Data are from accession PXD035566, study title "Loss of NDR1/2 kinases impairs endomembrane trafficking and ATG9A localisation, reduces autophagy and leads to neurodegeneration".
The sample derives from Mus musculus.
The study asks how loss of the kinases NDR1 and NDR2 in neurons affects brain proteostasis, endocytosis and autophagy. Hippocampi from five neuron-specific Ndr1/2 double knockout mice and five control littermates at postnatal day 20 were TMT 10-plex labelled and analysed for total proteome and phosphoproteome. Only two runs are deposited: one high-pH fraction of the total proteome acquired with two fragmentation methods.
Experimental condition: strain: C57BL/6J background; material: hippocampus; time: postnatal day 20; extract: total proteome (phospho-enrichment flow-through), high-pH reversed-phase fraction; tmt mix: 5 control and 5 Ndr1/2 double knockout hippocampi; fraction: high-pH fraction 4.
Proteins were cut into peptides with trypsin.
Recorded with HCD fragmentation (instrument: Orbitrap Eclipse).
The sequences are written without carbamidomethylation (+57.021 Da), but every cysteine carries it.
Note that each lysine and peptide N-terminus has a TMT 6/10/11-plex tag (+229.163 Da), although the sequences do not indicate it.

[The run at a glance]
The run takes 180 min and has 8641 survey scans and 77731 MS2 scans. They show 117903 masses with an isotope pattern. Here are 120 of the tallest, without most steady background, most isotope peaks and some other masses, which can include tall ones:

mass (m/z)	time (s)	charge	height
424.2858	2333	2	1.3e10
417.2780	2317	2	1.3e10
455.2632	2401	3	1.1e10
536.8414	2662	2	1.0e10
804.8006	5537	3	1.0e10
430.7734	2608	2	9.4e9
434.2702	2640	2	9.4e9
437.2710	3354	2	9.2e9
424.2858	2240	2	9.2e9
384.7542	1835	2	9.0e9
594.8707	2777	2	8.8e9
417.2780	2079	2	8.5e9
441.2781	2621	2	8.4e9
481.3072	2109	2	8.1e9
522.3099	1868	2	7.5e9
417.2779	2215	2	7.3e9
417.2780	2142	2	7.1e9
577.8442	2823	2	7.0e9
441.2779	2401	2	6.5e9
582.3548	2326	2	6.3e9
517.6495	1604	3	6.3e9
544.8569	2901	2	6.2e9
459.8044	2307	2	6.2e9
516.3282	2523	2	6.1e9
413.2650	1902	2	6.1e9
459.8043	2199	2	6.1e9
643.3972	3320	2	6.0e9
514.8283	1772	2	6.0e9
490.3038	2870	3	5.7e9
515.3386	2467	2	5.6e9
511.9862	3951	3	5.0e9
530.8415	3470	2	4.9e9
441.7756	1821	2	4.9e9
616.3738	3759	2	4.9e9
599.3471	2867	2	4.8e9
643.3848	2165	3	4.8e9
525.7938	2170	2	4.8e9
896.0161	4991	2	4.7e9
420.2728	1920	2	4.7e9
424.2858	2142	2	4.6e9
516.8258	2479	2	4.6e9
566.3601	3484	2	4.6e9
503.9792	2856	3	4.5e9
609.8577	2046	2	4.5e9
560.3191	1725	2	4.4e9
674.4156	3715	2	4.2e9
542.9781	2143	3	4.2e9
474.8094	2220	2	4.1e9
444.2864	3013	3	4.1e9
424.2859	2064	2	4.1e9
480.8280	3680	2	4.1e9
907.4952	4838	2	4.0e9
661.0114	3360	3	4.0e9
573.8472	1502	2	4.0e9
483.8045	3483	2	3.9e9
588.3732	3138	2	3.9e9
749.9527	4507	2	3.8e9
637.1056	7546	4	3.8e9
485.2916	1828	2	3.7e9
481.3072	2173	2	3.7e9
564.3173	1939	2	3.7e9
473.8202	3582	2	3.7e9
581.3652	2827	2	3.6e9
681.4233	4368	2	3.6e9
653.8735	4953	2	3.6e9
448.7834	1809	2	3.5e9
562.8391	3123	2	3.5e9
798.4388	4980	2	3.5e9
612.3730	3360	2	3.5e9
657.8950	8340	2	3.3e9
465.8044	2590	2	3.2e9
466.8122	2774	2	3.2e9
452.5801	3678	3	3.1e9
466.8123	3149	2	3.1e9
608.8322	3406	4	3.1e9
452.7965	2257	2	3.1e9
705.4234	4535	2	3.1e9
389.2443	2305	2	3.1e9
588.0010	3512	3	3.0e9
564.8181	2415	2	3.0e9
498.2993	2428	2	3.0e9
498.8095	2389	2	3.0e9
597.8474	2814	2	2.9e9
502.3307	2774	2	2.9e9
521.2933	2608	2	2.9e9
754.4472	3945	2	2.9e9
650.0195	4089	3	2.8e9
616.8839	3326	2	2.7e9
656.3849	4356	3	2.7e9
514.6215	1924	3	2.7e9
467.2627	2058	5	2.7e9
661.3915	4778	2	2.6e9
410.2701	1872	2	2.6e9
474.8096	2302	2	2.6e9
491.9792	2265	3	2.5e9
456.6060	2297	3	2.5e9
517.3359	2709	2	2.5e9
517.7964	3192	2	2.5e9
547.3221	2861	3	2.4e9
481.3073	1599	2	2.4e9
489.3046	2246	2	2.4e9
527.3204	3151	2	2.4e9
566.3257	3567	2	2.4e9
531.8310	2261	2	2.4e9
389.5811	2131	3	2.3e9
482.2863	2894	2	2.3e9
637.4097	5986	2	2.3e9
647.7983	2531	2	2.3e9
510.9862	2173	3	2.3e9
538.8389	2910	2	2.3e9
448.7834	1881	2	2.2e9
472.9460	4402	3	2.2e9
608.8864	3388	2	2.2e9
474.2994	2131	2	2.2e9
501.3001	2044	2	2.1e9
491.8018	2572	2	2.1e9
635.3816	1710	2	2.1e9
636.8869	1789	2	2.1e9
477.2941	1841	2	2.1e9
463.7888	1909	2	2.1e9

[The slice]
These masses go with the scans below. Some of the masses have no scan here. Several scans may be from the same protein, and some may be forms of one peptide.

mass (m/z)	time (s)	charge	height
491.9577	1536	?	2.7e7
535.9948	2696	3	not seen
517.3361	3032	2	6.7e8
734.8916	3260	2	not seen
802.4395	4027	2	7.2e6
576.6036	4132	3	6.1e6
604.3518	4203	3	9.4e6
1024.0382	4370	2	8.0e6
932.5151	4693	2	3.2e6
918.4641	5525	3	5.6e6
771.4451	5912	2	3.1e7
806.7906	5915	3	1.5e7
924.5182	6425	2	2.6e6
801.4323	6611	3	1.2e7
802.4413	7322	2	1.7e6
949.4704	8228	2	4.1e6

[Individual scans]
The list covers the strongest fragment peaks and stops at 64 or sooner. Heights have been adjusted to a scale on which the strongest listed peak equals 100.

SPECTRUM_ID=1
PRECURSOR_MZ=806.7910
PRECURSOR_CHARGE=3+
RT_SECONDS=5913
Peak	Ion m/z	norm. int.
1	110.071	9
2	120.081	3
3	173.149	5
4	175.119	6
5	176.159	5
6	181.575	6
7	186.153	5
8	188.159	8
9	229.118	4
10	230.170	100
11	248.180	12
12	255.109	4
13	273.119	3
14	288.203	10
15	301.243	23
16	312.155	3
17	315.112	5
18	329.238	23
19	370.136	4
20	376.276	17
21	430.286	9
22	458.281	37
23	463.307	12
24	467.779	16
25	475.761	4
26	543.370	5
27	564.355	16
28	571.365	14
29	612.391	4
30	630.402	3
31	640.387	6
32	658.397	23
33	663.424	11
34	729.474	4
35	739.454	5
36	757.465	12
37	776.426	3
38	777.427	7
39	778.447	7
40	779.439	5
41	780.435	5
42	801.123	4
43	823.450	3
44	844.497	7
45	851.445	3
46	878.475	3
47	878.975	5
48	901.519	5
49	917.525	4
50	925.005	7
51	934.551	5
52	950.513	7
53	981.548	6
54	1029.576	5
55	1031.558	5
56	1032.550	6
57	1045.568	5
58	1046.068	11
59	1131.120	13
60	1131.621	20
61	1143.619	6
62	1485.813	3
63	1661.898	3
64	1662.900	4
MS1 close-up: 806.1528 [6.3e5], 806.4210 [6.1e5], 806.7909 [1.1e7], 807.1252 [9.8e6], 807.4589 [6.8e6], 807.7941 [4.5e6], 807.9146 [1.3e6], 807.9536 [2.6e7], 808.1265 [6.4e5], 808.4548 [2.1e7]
Peptide: VELSVSGQNLLDRDVTSK
Estimated confidence: 0.99
Alternative assignments: none in contention
Protein: Copine-2 (Cpne2, P59108)
Assigned peaks: cleaved tag (230.170); b2 (458.281); b1 (329.238); b4 (658.397); a1 (301.243); y1 (376.276); y3 (564.355); y6++ (467.779); b3 (571.365); y2 (463.307); b5 (757.465); y17++ M+1 (1046.068); y4 (663.424); a2 (430.286); b6 (844.497); y5 (778.447); b4-H2O (640.387); b9 (1143.619); y7-NH3 (1032.550); b8 (1029.576); y7-H2O (1031.558); b14++ M+1 (878.975); b5-H2O (739.454); y6 (934.551); y17++ (1045.568); a3 (543.370); b7 (901.519); SGQ-H2O internal (255.109); y13 M+1 (1662.900); precursor-NH3+++ (801.123); a5 (729.474); LD internal (229.118); y6-NH3 (917.525); a4 (630.402); b14++ (878.475); y13 (1661.898); SGQ internal (273.119)

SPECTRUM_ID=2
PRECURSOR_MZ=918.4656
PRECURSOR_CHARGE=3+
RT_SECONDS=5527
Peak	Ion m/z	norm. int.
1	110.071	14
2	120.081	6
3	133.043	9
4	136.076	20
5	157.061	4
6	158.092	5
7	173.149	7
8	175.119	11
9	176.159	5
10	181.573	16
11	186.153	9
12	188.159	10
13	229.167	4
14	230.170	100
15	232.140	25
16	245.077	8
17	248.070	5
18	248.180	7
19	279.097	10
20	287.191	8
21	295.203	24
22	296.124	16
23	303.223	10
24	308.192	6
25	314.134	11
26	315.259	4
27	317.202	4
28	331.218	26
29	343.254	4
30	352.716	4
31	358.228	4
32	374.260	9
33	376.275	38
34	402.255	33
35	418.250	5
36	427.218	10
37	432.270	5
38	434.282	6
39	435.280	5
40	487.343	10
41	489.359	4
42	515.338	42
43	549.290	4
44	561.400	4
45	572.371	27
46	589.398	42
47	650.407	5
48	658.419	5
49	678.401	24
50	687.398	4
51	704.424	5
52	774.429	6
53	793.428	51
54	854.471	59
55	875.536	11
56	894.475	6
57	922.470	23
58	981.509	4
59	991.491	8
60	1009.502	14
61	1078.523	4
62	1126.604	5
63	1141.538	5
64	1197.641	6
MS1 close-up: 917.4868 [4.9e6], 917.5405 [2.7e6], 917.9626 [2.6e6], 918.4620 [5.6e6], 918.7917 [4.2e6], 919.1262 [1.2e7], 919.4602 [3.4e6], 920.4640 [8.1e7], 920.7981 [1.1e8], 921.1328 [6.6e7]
Peptide: TALYDESCSSTLASTFSNGRK
Estimated confidence: 0.90
Alternative assignments: none in contention
Protein: Neuroendocrine convertase 2 (Pcsk2, P21661)
Assigned peaks: cleaved tag (230.170); b5 (793.428); y3 (589.398); b3 (515.338); y1 (376.275); b2 (402.255); y3-NH3 (572.371); b1 (331.218); b4 (678.401); y3++ (295.203); b6 (922.470); Y immonium (136.076); b7 (1009.502); a1 (303.223); YD internal (279.097); a3 (487.343); a2 (374.260); C(cam) immonium (133.043); DE internal (245.077); b7-H2O (991.491); F immonium (120.081); a6 (894.475); SC internal (248.070); a4 (650.407); a7 (981.509)

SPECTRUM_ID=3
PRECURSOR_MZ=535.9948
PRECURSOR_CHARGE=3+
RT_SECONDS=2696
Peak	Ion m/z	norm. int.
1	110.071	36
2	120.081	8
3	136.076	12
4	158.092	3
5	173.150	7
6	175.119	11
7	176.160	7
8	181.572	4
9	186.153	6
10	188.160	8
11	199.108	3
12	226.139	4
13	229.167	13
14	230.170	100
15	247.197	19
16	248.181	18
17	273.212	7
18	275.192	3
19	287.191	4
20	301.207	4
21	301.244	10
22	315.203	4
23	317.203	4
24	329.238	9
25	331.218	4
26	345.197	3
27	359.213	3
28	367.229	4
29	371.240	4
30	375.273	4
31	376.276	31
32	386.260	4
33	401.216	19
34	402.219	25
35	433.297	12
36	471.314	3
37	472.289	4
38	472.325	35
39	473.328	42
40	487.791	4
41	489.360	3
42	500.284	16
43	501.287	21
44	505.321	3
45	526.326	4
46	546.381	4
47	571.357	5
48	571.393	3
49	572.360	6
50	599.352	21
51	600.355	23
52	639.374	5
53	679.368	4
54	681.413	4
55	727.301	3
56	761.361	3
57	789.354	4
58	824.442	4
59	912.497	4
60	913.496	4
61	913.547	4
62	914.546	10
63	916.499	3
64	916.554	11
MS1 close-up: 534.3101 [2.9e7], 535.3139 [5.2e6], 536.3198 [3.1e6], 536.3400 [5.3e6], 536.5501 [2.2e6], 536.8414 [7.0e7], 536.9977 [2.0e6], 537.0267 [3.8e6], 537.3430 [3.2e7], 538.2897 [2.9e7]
Peptide: VPEPKPEPVR
Estimated confidence: 0.90
Alternative assignments: none in contention
Protein: Striated muscle-specific serine/threonine-protein kinase (Speg, Q62407)
Assigned peaks: cleaved tag (230.170); y4 (500.284); y1 (175.119); a1 (301.244); b1 (329.238); y9++ (639.374); y7++ (526.326); y3 (371.240); y1-NH3 (158.092); b5++ (505.321)

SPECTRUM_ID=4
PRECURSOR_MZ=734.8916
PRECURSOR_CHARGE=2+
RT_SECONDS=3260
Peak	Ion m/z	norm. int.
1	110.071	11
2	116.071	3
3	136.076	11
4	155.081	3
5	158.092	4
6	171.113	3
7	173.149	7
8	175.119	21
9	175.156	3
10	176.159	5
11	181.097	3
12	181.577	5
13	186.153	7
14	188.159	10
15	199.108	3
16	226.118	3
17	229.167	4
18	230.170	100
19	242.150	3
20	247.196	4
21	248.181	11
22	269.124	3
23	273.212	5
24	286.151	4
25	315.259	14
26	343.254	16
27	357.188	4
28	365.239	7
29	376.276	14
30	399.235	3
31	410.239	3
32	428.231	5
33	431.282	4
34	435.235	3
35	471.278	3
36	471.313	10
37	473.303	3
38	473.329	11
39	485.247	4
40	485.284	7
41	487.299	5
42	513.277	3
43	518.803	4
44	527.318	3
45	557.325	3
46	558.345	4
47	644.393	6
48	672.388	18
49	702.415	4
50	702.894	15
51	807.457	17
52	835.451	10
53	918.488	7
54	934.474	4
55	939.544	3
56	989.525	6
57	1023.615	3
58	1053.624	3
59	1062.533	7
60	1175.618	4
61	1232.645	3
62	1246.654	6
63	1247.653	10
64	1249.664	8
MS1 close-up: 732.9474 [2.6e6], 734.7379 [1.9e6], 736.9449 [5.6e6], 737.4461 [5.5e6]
Peptide: IQSNYM[Oxidation]ALQR
Estimated confidence: 0.99
Alternative assignments: none in contention
Protein: Brain-enriched guanylate kinase-associated protein (Begain, Q68EF6)
Assigned peaks: cleaved tag (230.170); y1 (175.119); b4 (672.388); a5 (807.457); b1 (343.254); precursor-CH4SO++ (702.894); a1 (315.259); Y immonium (136.076); b2 (471.313); b5 (835.451); y9-CH4SO (1062.533); b6-CH4SO (918.488); b7-CH4SO (989.525); a4 (644.393); y4 (487.299); y2-NH3 (286.151); y1-NH3 (158.092); b3 (558.345); y8-CH4SO (934.474); y3-NH3 (399.235)

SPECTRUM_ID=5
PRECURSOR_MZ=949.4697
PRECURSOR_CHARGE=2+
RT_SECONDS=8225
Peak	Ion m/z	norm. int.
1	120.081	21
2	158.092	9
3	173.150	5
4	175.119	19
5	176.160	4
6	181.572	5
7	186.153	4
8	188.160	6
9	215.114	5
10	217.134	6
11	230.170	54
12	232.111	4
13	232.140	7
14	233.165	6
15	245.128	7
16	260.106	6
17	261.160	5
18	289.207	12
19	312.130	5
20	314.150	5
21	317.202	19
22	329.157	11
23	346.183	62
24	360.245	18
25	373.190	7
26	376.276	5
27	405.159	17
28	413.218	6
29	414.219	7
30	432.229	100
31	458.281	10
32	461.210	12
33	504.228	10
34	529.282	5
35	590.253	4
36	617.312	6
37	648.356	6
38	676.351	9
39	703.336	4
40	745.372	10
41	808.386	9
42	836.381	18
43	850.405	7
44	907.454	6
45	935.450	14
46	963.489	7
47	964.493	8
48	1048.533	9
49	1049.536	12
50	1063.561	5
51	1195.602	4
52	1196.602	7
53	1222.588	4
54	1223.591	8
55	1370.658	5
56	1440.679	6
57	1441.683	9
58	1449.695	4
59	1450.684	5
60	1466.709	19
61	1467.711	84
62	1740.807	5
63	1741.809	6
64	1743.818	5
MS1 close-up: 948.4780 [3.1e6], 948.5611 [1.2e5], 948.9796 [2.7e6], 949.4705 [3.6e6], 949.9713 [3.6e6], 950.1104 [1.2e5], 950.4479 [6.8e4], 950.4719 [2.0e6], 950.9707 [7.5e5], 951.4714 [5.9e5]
Peptide: SDPFCVLFIEDNGR
Estimated confidence: 0.99
Alternative assignments: none in contention
Protein: Copine-2 (Cpne2, P59108)
Assigned peaks: b2 (432.229); y3 (346.183); cleaved tag (230.170); F immonium (120.081); y1 (175.119); b1 (317.202); y12 (1466.709); b5 (836.381); PFC internal (405.159); b6 (935.450); a1 (289.207); y4 (461.210); y3-NH3 (329.157); PFCV internal (504.228); b4 (676.351); b7 (1048.533); y1-NH3 (158.092); a5 (808.386); y8 M+1 (964.493); b2-H2O (414.219); PF internal (245.128); y2 (232.140); y7 (850.405); y8 (963.489); CVL internal (373.190); a4 (648.356); PF-CO internal (217.134); PFCVL internal (617.312); LF-CO internal (233.165); a6 (907.454); CV internal (260.106); LF internal (261.160); b3 (529.282); y2-NH3 (215.114); y5 (590.253); CV-CO internal (232.111); y6 (703.336); y10 (1222.588); y12-NH3 (1449.695); b8 (1195.602)

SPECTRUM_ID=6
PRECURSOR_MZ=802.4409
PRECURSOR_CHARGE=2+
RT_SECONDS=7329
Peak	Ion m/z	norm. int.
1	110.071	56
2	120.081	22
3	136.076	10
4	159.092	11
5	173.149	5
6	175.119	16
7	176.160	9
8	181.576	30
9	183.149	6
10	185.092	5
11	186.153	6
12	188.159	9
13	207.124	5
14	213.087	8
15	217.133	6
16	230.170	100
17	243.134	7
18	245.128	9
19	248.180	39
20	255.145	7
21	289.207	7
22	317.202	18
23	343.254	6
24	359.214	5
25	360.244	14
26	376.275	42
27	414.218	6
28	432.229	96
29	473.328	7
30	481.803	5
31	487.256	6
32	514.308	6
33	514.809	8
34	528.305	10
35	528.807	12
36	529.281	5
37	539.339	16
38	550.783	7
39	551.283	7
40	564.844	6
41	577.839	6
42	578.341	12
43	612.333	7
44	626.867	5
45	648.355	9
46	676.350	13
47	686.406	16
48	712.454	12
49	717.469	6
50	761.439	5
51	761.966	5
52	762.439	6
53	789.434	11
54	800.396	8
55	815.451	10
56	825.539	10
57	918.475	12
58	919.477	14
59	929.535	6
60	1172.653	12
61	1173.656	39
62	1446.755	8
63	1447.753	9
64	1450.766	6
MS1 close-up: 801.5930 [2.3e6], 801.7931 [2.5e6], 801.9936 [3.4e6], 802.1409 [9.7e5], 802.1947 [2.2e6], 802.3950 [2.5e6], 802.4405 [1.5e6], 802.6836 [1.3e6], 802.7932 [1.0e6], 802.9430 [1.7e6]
Peptide: SDPFLEFYK
Estimated confidence: 0.99
Alternative assignments: none in contention
Protein: Copine-2 (Cpne2, P59108)
Assigned peaks: cleaved tag (230.170); b2 (432.229); y1 (376.275); F immonium (120.081); b1 (317.202); y2 (539.339); y3 (686.406); b6 M+1 (919.477); b4 (676.350); b6 (918.475); y7 (1172.653); b5 (789.434); y4 (815.451); Y immonium (136.076); a4 (648.355); a1 (289.207); PFLE internal (487.256); b2-H2O (414.218); a5 (761.439); b3 (529.281)

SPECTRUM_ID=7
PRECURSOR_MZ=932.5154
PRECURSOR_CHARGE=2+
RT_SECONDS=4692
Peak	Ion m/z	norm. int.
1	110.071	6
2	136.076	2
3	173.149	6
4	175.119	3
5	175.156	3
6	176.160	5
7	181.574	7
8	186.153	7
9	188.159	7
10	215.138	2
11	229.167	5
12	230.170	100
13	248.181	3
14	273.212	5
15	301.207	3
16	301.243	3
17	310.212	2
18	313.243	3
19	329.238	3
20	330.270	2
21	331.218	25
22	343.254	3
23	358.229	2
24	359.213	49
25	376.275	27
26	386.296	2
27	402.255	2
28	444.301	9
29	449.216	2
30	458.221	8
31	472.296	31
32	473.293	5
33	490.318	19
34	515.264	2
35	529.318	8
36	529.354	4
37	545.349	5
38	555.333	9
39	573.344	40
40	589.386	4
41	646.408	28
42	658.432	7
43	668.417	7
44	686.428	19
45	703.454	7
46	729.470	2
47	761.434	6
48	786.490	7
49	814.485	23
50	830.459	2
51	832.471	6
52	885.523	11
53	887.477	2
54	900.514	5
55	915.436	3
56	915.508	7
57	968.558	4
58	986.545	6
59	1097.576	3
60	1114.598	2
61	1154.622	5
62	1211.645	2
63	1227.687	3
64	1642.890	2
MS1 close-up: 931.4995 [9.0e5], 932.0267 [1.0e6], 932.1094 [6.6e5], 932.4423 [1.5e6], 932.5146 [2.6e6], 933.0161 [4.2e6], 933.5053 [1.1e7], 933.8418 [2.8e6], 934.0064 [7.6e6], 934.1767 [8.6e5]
Peptide: ELTLQAM[Oxidation]ADGVNK
Estimated confidence: 0.99
Alternative assignments: none in contention
Protein: Neuroendocrine convertase 2 (Pcsk2, P21661)
Assigned peaks: cleaved tag (230.170); b1 (359.213); b3 (573.344); b2 (472.296); y4 (646.408); y1 (376.275); a1 (331.218); b5 (814.485); y2 (490.318); b4 (686.428); b6 (885.523); a2 (444.301); b3-H2O (555.333); a4 (658.432); a5 (786.490); y7-CH4SO (915.508); b4-H2O (668.417); y8-CH4SO (986.545); y6 (832.471); y5 (761.434); b9-CH4SO (1154.622); a3 (545.349); precursor-CH4SO++ (900.514); y2-NH3 (473.293); b7-CH4SO (968.558); y3 (589.386); y10-CH4SO (1227.687); y9-CH4SO (1114.598); LT internal (215.138); b10-CH4SO (1211.645)

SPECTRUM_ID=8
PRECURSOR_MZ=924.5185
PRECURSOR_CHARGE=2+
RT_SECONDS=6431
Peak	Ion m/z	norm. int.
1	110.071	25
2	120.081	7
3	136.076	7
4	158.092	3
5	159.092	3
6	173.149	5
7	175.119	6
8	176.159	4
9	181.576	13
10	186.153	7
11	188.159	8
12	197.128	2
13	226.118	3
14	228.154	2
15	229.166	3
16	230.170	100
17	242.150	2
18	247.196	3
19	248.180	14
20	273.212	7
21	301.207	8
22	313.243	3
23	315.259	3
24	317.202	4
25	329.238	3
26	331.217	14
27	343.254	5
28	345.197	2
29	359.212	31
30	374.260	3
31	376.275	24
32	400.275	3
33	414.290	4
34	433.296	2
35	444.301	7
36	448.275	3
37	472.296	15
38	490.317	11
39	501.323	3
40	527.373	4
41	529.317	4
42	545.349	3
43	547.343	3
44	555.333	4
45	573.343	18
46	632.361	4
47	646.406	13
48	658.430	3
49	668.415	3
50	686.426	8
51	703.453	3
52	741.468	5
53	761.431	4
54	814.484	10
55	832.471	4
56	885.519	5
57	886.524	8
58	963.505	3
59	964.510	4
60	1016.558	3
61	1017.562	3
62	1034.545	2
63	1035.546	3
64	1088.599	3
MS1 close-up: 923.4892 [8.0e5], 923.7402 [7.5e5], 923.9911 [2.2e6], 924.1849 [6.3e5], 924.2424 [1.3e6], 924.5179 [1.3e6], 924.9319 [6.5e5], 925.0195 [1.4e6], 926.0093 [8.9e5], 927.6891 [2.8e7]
Relative to scan 7, this peptide measures about 15.99 Da lighter. The peaks in common include that scan's b4, b5, b6, y1, y2, y4, y5 and y6.
Peptide: ELTLQAMADGVNK
Estimated confidence: 0.99
Alternative assignments: none in contention
Protein: Neuroendocrine convertase 2 (Pcsk2, P21661)
Assigned peaks: cleaved tag (230.170); b1 (359.212); y1 (376.275); b3 (573.343); b2 (472.296); a1 (331.217); y4 (646.406); y2 (490.317); b5 (814.484); b4 (686.426); a2 (444.301); b6 (885.519); y6 (832.471); b3-H2O (555.333); y5 (761.431); y7 M+1 (964.510); b7 M+1 (1017.562); y7 (963.505); a3 (545.349); y8 M+1 (1035.546); a4 (658.430); b7 (1016.558); b4-H2O (668.415); y8 (1034.545)

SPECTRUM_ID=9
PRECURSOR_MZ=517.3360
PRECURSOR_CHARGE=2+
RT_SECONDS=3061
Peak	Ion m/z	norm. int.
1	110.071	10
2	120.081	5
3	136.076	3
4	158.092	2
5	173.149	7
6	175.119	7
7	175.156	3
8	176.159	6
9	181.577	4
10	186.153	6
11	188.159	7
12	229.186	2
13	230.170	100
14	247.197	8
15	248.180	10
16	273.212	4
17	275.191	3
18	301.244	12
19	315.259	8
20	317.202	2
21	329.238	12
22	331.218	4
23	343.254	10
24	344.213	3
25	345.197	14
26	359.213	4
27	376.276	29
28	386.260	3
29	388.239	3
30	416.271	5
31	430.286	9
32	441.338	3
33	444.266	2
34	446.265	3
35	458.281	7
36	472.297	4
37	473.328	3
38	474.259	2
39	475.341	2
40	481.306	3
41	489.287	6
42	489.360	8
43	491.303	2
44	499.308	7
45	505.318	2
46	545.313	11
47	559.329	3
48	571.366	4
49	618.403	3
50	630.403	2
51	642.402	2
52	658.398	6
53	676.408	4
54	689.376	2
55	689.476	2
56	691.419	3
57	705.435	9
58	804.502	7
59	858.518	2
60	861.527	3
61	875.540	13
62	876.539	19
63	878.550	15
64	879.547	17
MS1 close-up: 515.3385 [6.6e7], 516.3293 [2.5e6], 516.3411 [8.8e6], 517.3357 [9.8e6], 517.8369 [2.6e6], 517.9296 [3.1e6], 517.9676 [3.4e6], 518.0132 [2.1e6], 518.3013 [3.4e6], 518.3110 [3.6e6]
Peptide: unidentified

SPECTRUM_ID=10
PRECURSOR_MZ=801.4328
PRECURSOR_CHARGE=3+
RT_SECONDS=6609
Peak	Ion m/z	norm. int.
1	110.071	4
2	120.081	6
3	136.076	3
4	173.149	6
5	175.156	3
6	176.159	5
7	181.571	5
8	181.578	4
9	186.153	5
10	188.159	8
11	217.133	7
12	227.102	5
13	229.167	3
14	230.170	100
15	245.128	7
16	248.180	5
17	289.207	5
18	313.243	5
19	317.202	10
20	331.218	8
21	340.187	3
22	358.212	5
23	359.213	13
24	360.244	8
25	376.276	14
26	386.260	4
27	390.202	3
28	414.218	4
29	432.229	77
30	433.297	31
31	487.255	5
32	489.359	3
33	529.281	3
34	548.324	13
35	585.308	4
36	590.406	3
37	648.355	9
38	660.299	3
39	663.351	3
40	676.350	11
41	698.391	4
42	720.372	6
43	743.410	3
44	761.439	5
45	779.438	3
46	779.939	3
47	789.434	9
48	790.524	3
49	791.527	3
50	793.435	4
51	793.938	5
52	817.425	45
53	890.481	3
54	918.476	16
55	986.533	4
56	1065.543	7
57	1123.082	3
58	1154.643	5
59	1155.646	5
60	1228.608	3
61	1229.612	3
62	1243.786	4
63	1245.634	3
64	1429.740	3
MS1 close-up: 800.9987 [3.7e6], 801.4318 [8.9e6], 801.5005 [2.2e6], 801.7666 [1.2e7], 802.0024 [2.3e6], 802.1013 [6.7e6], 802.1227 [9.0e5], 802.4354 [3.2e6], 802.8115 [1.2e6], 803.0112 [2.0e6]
Relative to scan 6, this peptide measures about 798.41 Da heavier. Shared peaks include that scan's b1, b2, b3, b4, b5, b6 and y1.
Peptide: SDPFLEFYKPGDDGK
Estimated confidence: 0.99
Alternative assignments: none in contention
Protein: Copine-2 (Cpne2, P59108)
Assigned peaks: cleaved tag (230.170); b2 (432.229); y6 (817.425); y2 (433.297); b6 (918.476); y1 (376.276); y3 (548.324); b4 (676.350); b1 (317.202); b5 (789.434); a4 (648.355); PF internal (245.128); b7 (1065.543); PF-CO internal (217.133); F immonium (120.081); y5 (720.372); a5 (761.439); b9++ M+1 (793.938); PFLE internal (487.255); a1 (289.207); PFL internal (358.212); b2-H2O (414.218); b9++ (793.435); a6 (890.481); Y immonium (136.076); b8 M+1 (1229.612); y4 (663.351); b8 (1228.608); b3 (529.281); FLE internal (390.202)
Probable second peptide in the scan: EPEIITVTLK, 2+, precursor 801.00. Ions: y2 (489.359); b3 (585.308); y3 (590.406); b4 (698.391); y5 (790.524)

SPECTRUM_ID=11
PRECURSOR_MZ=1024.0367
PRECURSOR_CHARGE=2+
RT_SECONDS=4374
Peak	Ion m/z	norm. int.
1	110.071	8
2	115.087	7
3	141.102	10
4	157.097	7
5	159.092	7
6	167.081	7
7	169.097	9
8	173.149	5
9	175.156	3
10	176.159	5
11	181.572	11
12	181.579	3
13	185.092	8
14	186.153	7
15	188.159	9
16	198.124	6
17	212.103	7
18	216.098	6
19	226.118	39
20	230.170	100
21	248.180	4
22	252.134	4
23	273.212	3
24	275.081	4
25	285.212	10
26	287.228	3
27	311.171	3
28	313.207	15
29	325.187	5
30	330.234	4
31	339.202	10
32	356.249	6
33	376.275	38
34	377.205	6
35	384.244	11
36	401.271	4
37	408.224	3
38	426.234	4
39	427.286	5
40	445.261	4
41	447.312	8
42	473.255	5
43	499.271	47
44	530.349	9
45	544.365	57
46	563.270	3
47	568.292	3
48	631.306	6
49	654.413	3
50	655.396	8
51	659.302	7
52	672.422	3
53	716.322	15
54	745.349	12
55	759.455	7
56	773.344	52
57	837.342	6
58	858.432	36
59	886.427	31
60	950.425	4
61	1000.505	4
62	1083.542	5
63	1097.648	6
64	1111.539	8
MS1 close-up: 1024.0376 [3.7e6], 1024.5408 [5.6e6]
Peptide: M[Oxidation]ADCGGLPQISQPAK
Estimated confidence: 0.99
Alternative assignments: none in contention
Protein: Protein NDRG1 (Ndrg1, Q62433)
Assigned peaks: cleaved tag (230.170); y3 (544.365); b6-CH4SO (773.344); b3-CH4SO (499.271); y1 (376.275); b7-CH4SO (886.427); b5-CH4SO (716.322); b2-CH4SO (384.244); y2 (447.312); b9-CH4SO (1111.539); y4-NH3 (655.396); y5 (759.455); b4-CH4SO (659.302); y8 (1097.648); b6 (837.342); b1 (377.205); b7 (950.425); y4 (672.422); y4-H2O (654.413); b3 (563.270)

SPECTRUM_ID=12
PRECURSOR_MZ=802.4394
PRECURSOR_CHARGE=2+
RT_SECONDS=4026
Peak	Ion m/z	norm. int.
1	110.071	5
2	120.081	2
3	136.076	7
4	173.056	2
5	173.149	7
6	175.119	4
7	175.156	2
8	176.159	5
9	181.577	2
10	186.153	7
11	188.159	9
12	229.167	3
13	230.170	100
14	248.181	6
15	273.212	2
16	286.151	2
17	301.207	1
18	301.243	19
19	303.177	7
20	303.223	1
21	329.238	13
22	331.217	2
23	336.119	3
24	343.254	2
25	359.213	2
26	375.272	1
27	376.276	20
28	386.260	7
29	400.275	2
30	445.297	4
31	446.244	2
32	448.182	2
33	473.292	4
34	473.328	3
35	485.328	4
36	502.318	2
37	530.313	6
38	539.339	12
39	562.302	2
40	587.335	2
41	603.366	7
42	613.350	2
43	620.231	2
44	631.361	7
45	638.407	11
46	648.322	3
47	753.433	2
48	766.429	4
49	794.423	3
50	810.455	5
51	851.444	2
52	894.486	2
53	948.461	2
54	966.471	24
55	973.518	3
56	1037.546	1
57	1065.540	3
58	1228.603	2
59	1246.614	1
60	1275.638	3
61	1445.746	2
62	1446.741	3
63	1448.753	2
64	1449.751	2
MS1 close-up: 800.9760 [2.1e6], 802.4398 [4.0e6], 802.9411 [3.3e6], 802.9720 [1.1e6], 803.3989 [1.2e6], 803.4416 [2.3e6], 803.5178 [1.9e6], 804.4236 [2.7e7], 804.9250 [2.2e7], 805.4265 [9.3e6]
Peptide: VGSGTYGDVYK
Estimated confidence: 0.99
Alternative assignments: none in contention
Protein: Mitogen-activated protein kinase kinase kinase kinase 5 (Map4k5, Q8BPM2)
Assigned peaks: cleaved tag (230.170); b8 (966.471); y1 (376.276); a1 (301.243); b1 (329.238); y2 (539.339); y3 (638.407); a5 (603.366); b5 (631.361); Y immonium (136.076); b2 (386.260); b4 (530.313); y5 (810.455); b3 (473.292); a3 (445.297); a6 (766.429); y10 (1275.638); b6 (794.423); y6 (973.518); YGD internal (336.119); b9 (1065.540); b8-H2O (948.461); b7 (851.444); b10 (1228.603); a4 (502.318); b5-H2O (613.350); GD internal (173.056); y4 (753.433); a9 (1037.546)

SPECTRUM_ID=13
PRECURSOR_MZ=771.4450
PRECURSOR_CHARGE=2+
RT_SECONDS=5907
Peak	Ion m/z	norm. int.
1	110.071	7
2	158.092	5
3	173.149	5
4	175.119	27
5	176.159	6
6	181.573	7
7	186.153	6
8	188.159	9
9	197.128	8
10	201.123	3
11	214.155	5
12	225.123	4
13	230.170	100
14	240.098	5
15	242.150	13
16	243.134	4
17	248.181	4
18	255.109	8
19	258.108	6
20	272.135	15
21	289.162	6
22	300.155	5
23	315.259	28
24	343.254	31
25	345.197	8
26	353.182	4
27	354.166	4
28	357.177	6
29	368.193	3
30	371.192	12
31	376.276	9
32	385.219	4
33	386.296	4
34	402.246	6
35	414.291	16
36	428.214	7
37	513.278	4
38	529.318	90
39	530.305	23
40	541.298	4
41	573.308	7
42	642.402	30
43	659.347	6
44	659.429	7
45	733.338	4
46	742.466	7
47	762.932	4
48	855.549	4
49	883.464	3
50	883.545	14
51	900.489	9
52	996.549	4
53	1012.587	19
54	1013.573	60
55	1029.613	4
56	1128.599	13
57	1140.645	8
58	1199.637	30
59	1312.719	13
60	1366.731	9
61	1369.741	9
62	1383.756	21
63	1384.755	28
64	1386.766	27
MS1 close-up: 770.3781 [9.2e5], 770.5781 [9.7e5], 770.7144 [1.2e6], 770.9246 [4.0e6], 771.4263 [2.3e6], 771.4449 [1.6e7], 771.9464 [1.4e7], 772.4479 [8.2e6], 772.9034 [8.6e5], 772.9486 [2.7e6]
Peptide: LADIQIEQLNR
Estimated confidence: 0.99
Alternative assignments: none in contention
Protein: Prefoldin subunit 1 (Pfdn1, Q9CWM4)
Assigned peaks: cleaved tag (230.170); b3 (529.318); y8 (1013.573); b1 (343.254); y10 (1199.637); b4 (642.402); a1 (315.259); y1 (175.119); y4 (530.305); b7 (1012.587); b2 (414.291); y2-NH3 (272.135); b6 (883.545); IQ internal (242.150); y9 (1128.599); QIE internal (371.192); y7 (900.489); b8 (1140.645); ADIQ internal (428.214); EQ internal (258.108); DIQ internal (357.177); y3 (402.246); y5 (659.347); y2 (289.162); y1-NH3 (158.092); EQ-H2O internal (240.098); ADI internal (300.155); IQ-CO internal (214.155); QIE-H2O internal (353.182); y4-NH3 (513.278); y3-NH3 (385.219); IE internal (243.134); a6 (855.549); precursor-NH3++ (762.932); y8-NH3 (996.549); a2 (386.296); IE-H2O internal (225.123); y7-NH3 (883.464)

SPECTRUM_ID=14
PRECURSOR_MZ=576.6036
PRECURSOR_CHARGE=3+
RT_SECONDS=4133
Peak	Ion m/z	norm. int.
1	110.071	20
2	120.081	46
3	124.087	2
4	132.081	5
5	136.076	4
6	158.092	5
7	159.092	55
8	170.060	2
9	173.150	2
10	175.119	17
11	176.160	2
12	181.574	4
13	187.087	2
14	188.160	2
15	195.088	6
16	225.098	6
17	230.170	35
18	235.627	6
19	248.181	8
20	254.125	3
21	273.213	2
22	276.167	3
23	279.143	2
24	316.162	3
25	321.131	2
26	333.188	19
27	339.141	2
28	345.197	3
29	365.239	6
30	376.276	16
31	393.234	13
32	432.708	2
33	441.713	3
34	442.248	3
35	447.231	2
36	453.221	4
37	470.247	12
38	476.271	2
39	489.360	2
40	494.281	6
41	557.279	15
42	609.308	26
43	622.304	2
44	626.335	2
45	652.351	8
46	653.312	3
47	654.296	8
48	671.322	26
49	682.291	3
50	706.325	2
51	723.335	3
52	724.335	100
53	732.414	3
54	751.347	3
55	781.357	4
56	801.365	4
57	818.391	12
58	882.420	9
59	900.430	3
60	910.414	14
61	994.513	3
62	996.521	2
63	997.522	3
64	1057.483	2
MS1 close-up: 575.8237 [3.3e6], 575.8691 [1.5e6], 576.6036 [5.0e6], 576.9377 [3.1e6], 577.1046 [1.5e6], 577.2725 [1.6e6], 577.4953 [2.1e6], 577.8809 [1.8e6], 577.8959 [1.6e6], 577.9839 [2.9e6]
Peptide: YTDDWFNSHGTR
Estimated confidence: 0.99
Alternative assignments: none in contention
Protein: Neuroendocrine convertase 2 (Pcsk2, P21661)
Assigned peaks: b4 (724.335); W immonium (159.092); F immonium (120.081); cleaved tag (230.170); y6 (671.322); b3 (609.308); H immonium (110.071); y3 (333.188); y1 (175.119); y5 (557.279); b5 (910.414); b1 (393.234); y7 (818.391); y4 (470.247); a5 (882.420); y6-NH3 (654.296); y4++ (235.627); b2 (494.281); SH internal (225.098); a1 (365.239); HG internal (195.088); y1-NH3 (158.092); y7-NH3 (801.365); y4-NH3 (453.221); Y immonium (136.076); y2 (276.167); y3-NH3 (316.162); y6-H2O (653.312); b6 (1057.483); NSH internal (339.141); NSH-H2O internal (321.131); b2-H2O (476.271); y5++ (279.143); b4-H2O (706.325)

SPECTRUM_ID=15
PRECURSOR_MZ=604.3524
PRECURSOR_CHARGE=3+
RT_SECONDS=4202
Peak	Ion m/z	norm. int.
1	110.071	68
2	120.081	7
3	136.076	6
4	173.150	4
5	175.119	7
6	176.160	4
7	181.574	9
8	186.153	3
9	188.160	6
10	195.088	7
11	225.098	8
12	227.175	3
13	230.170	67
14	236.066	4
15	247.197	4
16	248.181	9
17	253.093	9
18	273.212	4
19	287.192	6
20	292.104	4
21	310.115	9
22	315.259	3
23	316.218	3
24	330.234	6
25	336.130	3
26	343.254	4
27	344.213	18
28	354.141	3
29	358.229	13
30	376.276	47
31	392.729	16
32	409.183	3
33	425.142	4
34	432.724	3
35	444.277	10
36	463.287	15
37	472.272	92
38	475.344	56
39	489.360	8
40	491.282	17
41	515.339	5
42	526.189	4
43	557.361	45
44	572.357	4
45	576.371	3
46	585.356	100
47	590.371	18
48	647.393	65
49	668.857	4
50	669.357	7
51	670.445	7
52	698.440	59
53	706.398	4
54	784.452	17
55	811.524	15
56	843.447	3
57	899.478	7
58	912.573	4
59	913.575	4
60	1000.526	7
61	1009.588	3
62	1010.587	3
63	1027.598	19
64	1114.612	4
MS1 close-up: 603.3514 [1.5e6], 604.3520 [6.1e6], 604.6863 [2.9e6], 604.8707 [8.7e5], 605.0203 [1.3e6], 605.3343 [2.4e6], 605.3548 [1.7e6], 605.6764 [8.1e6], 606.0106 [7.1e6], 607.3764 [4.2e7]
Peptide: GANILLTDHGDVK
Estimated confidence: 0.99
Alternative assignments: none in contention
Protein: Mitogen-activated protein kinase kinase kinase kinase 5 (Map4k5, Q8BPM2)
Assigned peaks: b4 (585.356); b3 (472.272); H immonium (110.071); cleaved tag (230.170); y4 (647.393); b5 (698.440); y2 (475.344); y1 (376.276); a4 (557.361); b8 (1027.598); y3 (590.371); y5 (784.452); y5++ (392.729); b6 (811.524); b2 (358.229); a3 (444.277); DHG internal (310.115); DH internal (253.093); DH-CO internal (225.098); y7 (1000.526); y6 (899.478); HG internal (195.088); a5 (670.445); a2 (330.234); b1 (287.192); y3-H2O (572.357); b11++ (668.857); b7 (912.573); DHGD internal (425.142); TDH internal (354.141); b8-H2O M+1 (1010.587); HGDV internal (409.183); b8-H2O (1009.588); IL internal (227.175); TDH-H2O internal (336.130)

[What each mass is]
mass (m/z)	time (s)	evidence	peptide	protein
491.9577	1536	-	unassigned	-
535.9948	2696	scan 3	VPEPKPEPVR	Speg
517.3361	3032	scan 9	unassigned	-
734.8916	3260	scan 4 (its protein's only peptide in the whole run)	IQSNYM[Oxidation]ALQR	Begain (rests on one peptide)
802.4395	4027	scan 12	VGSGTYGDVYK	Map4k5
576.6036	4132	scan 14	YTDDWFNSHGTR	Pcsk2
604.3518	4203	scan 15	GANILLTDHGDVK	Map4k5
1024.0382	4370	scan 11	M[Oxidation]ADCGGLPQISQPAK	Ndrg1
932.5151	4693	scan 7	ELTLQAM[Oxidation]ADGVNK	Pcsk2
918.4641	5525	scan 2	TALYDESCSSTLASTFSNGRK	Pcsk2
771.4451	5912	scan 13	LADIQIEQLNR	Pfdn1
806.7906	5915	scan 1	VELSVSGQNLLDRDVTSK	Cpne2
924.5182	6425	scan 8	ELTLQAMADGVNK	Pcsk2
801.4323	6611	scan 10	SDPFLEFYKPGDDGK	Cpne2
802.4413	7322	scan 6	SDPFLEFYK	Cpne2
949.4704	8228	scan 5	SDPFCVLFIEDNGR	Cpne2

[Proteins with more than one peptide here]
- Scans 1, 5, 6 and 10: 4 peptides of Copine-2 (Cpne2, P59108). These scans cover residues 26-57 and 175-189 of its 548 residues.
- Scans 2, 7, 8 and 14: 3 peptides of Neuroendocrine convertase 2 (Pcsk2, P21661). These scans cover residues 199-210, 282-294 and 339-359 of its 637 residues.
- Scans 12 and 15: 2 peptides of Mitogen-activated protein kinase kinase kinase kinase 5 (Map4k5, Q8BPM2). These scans cover residues 26-36 and 143-155 of its 847 residues.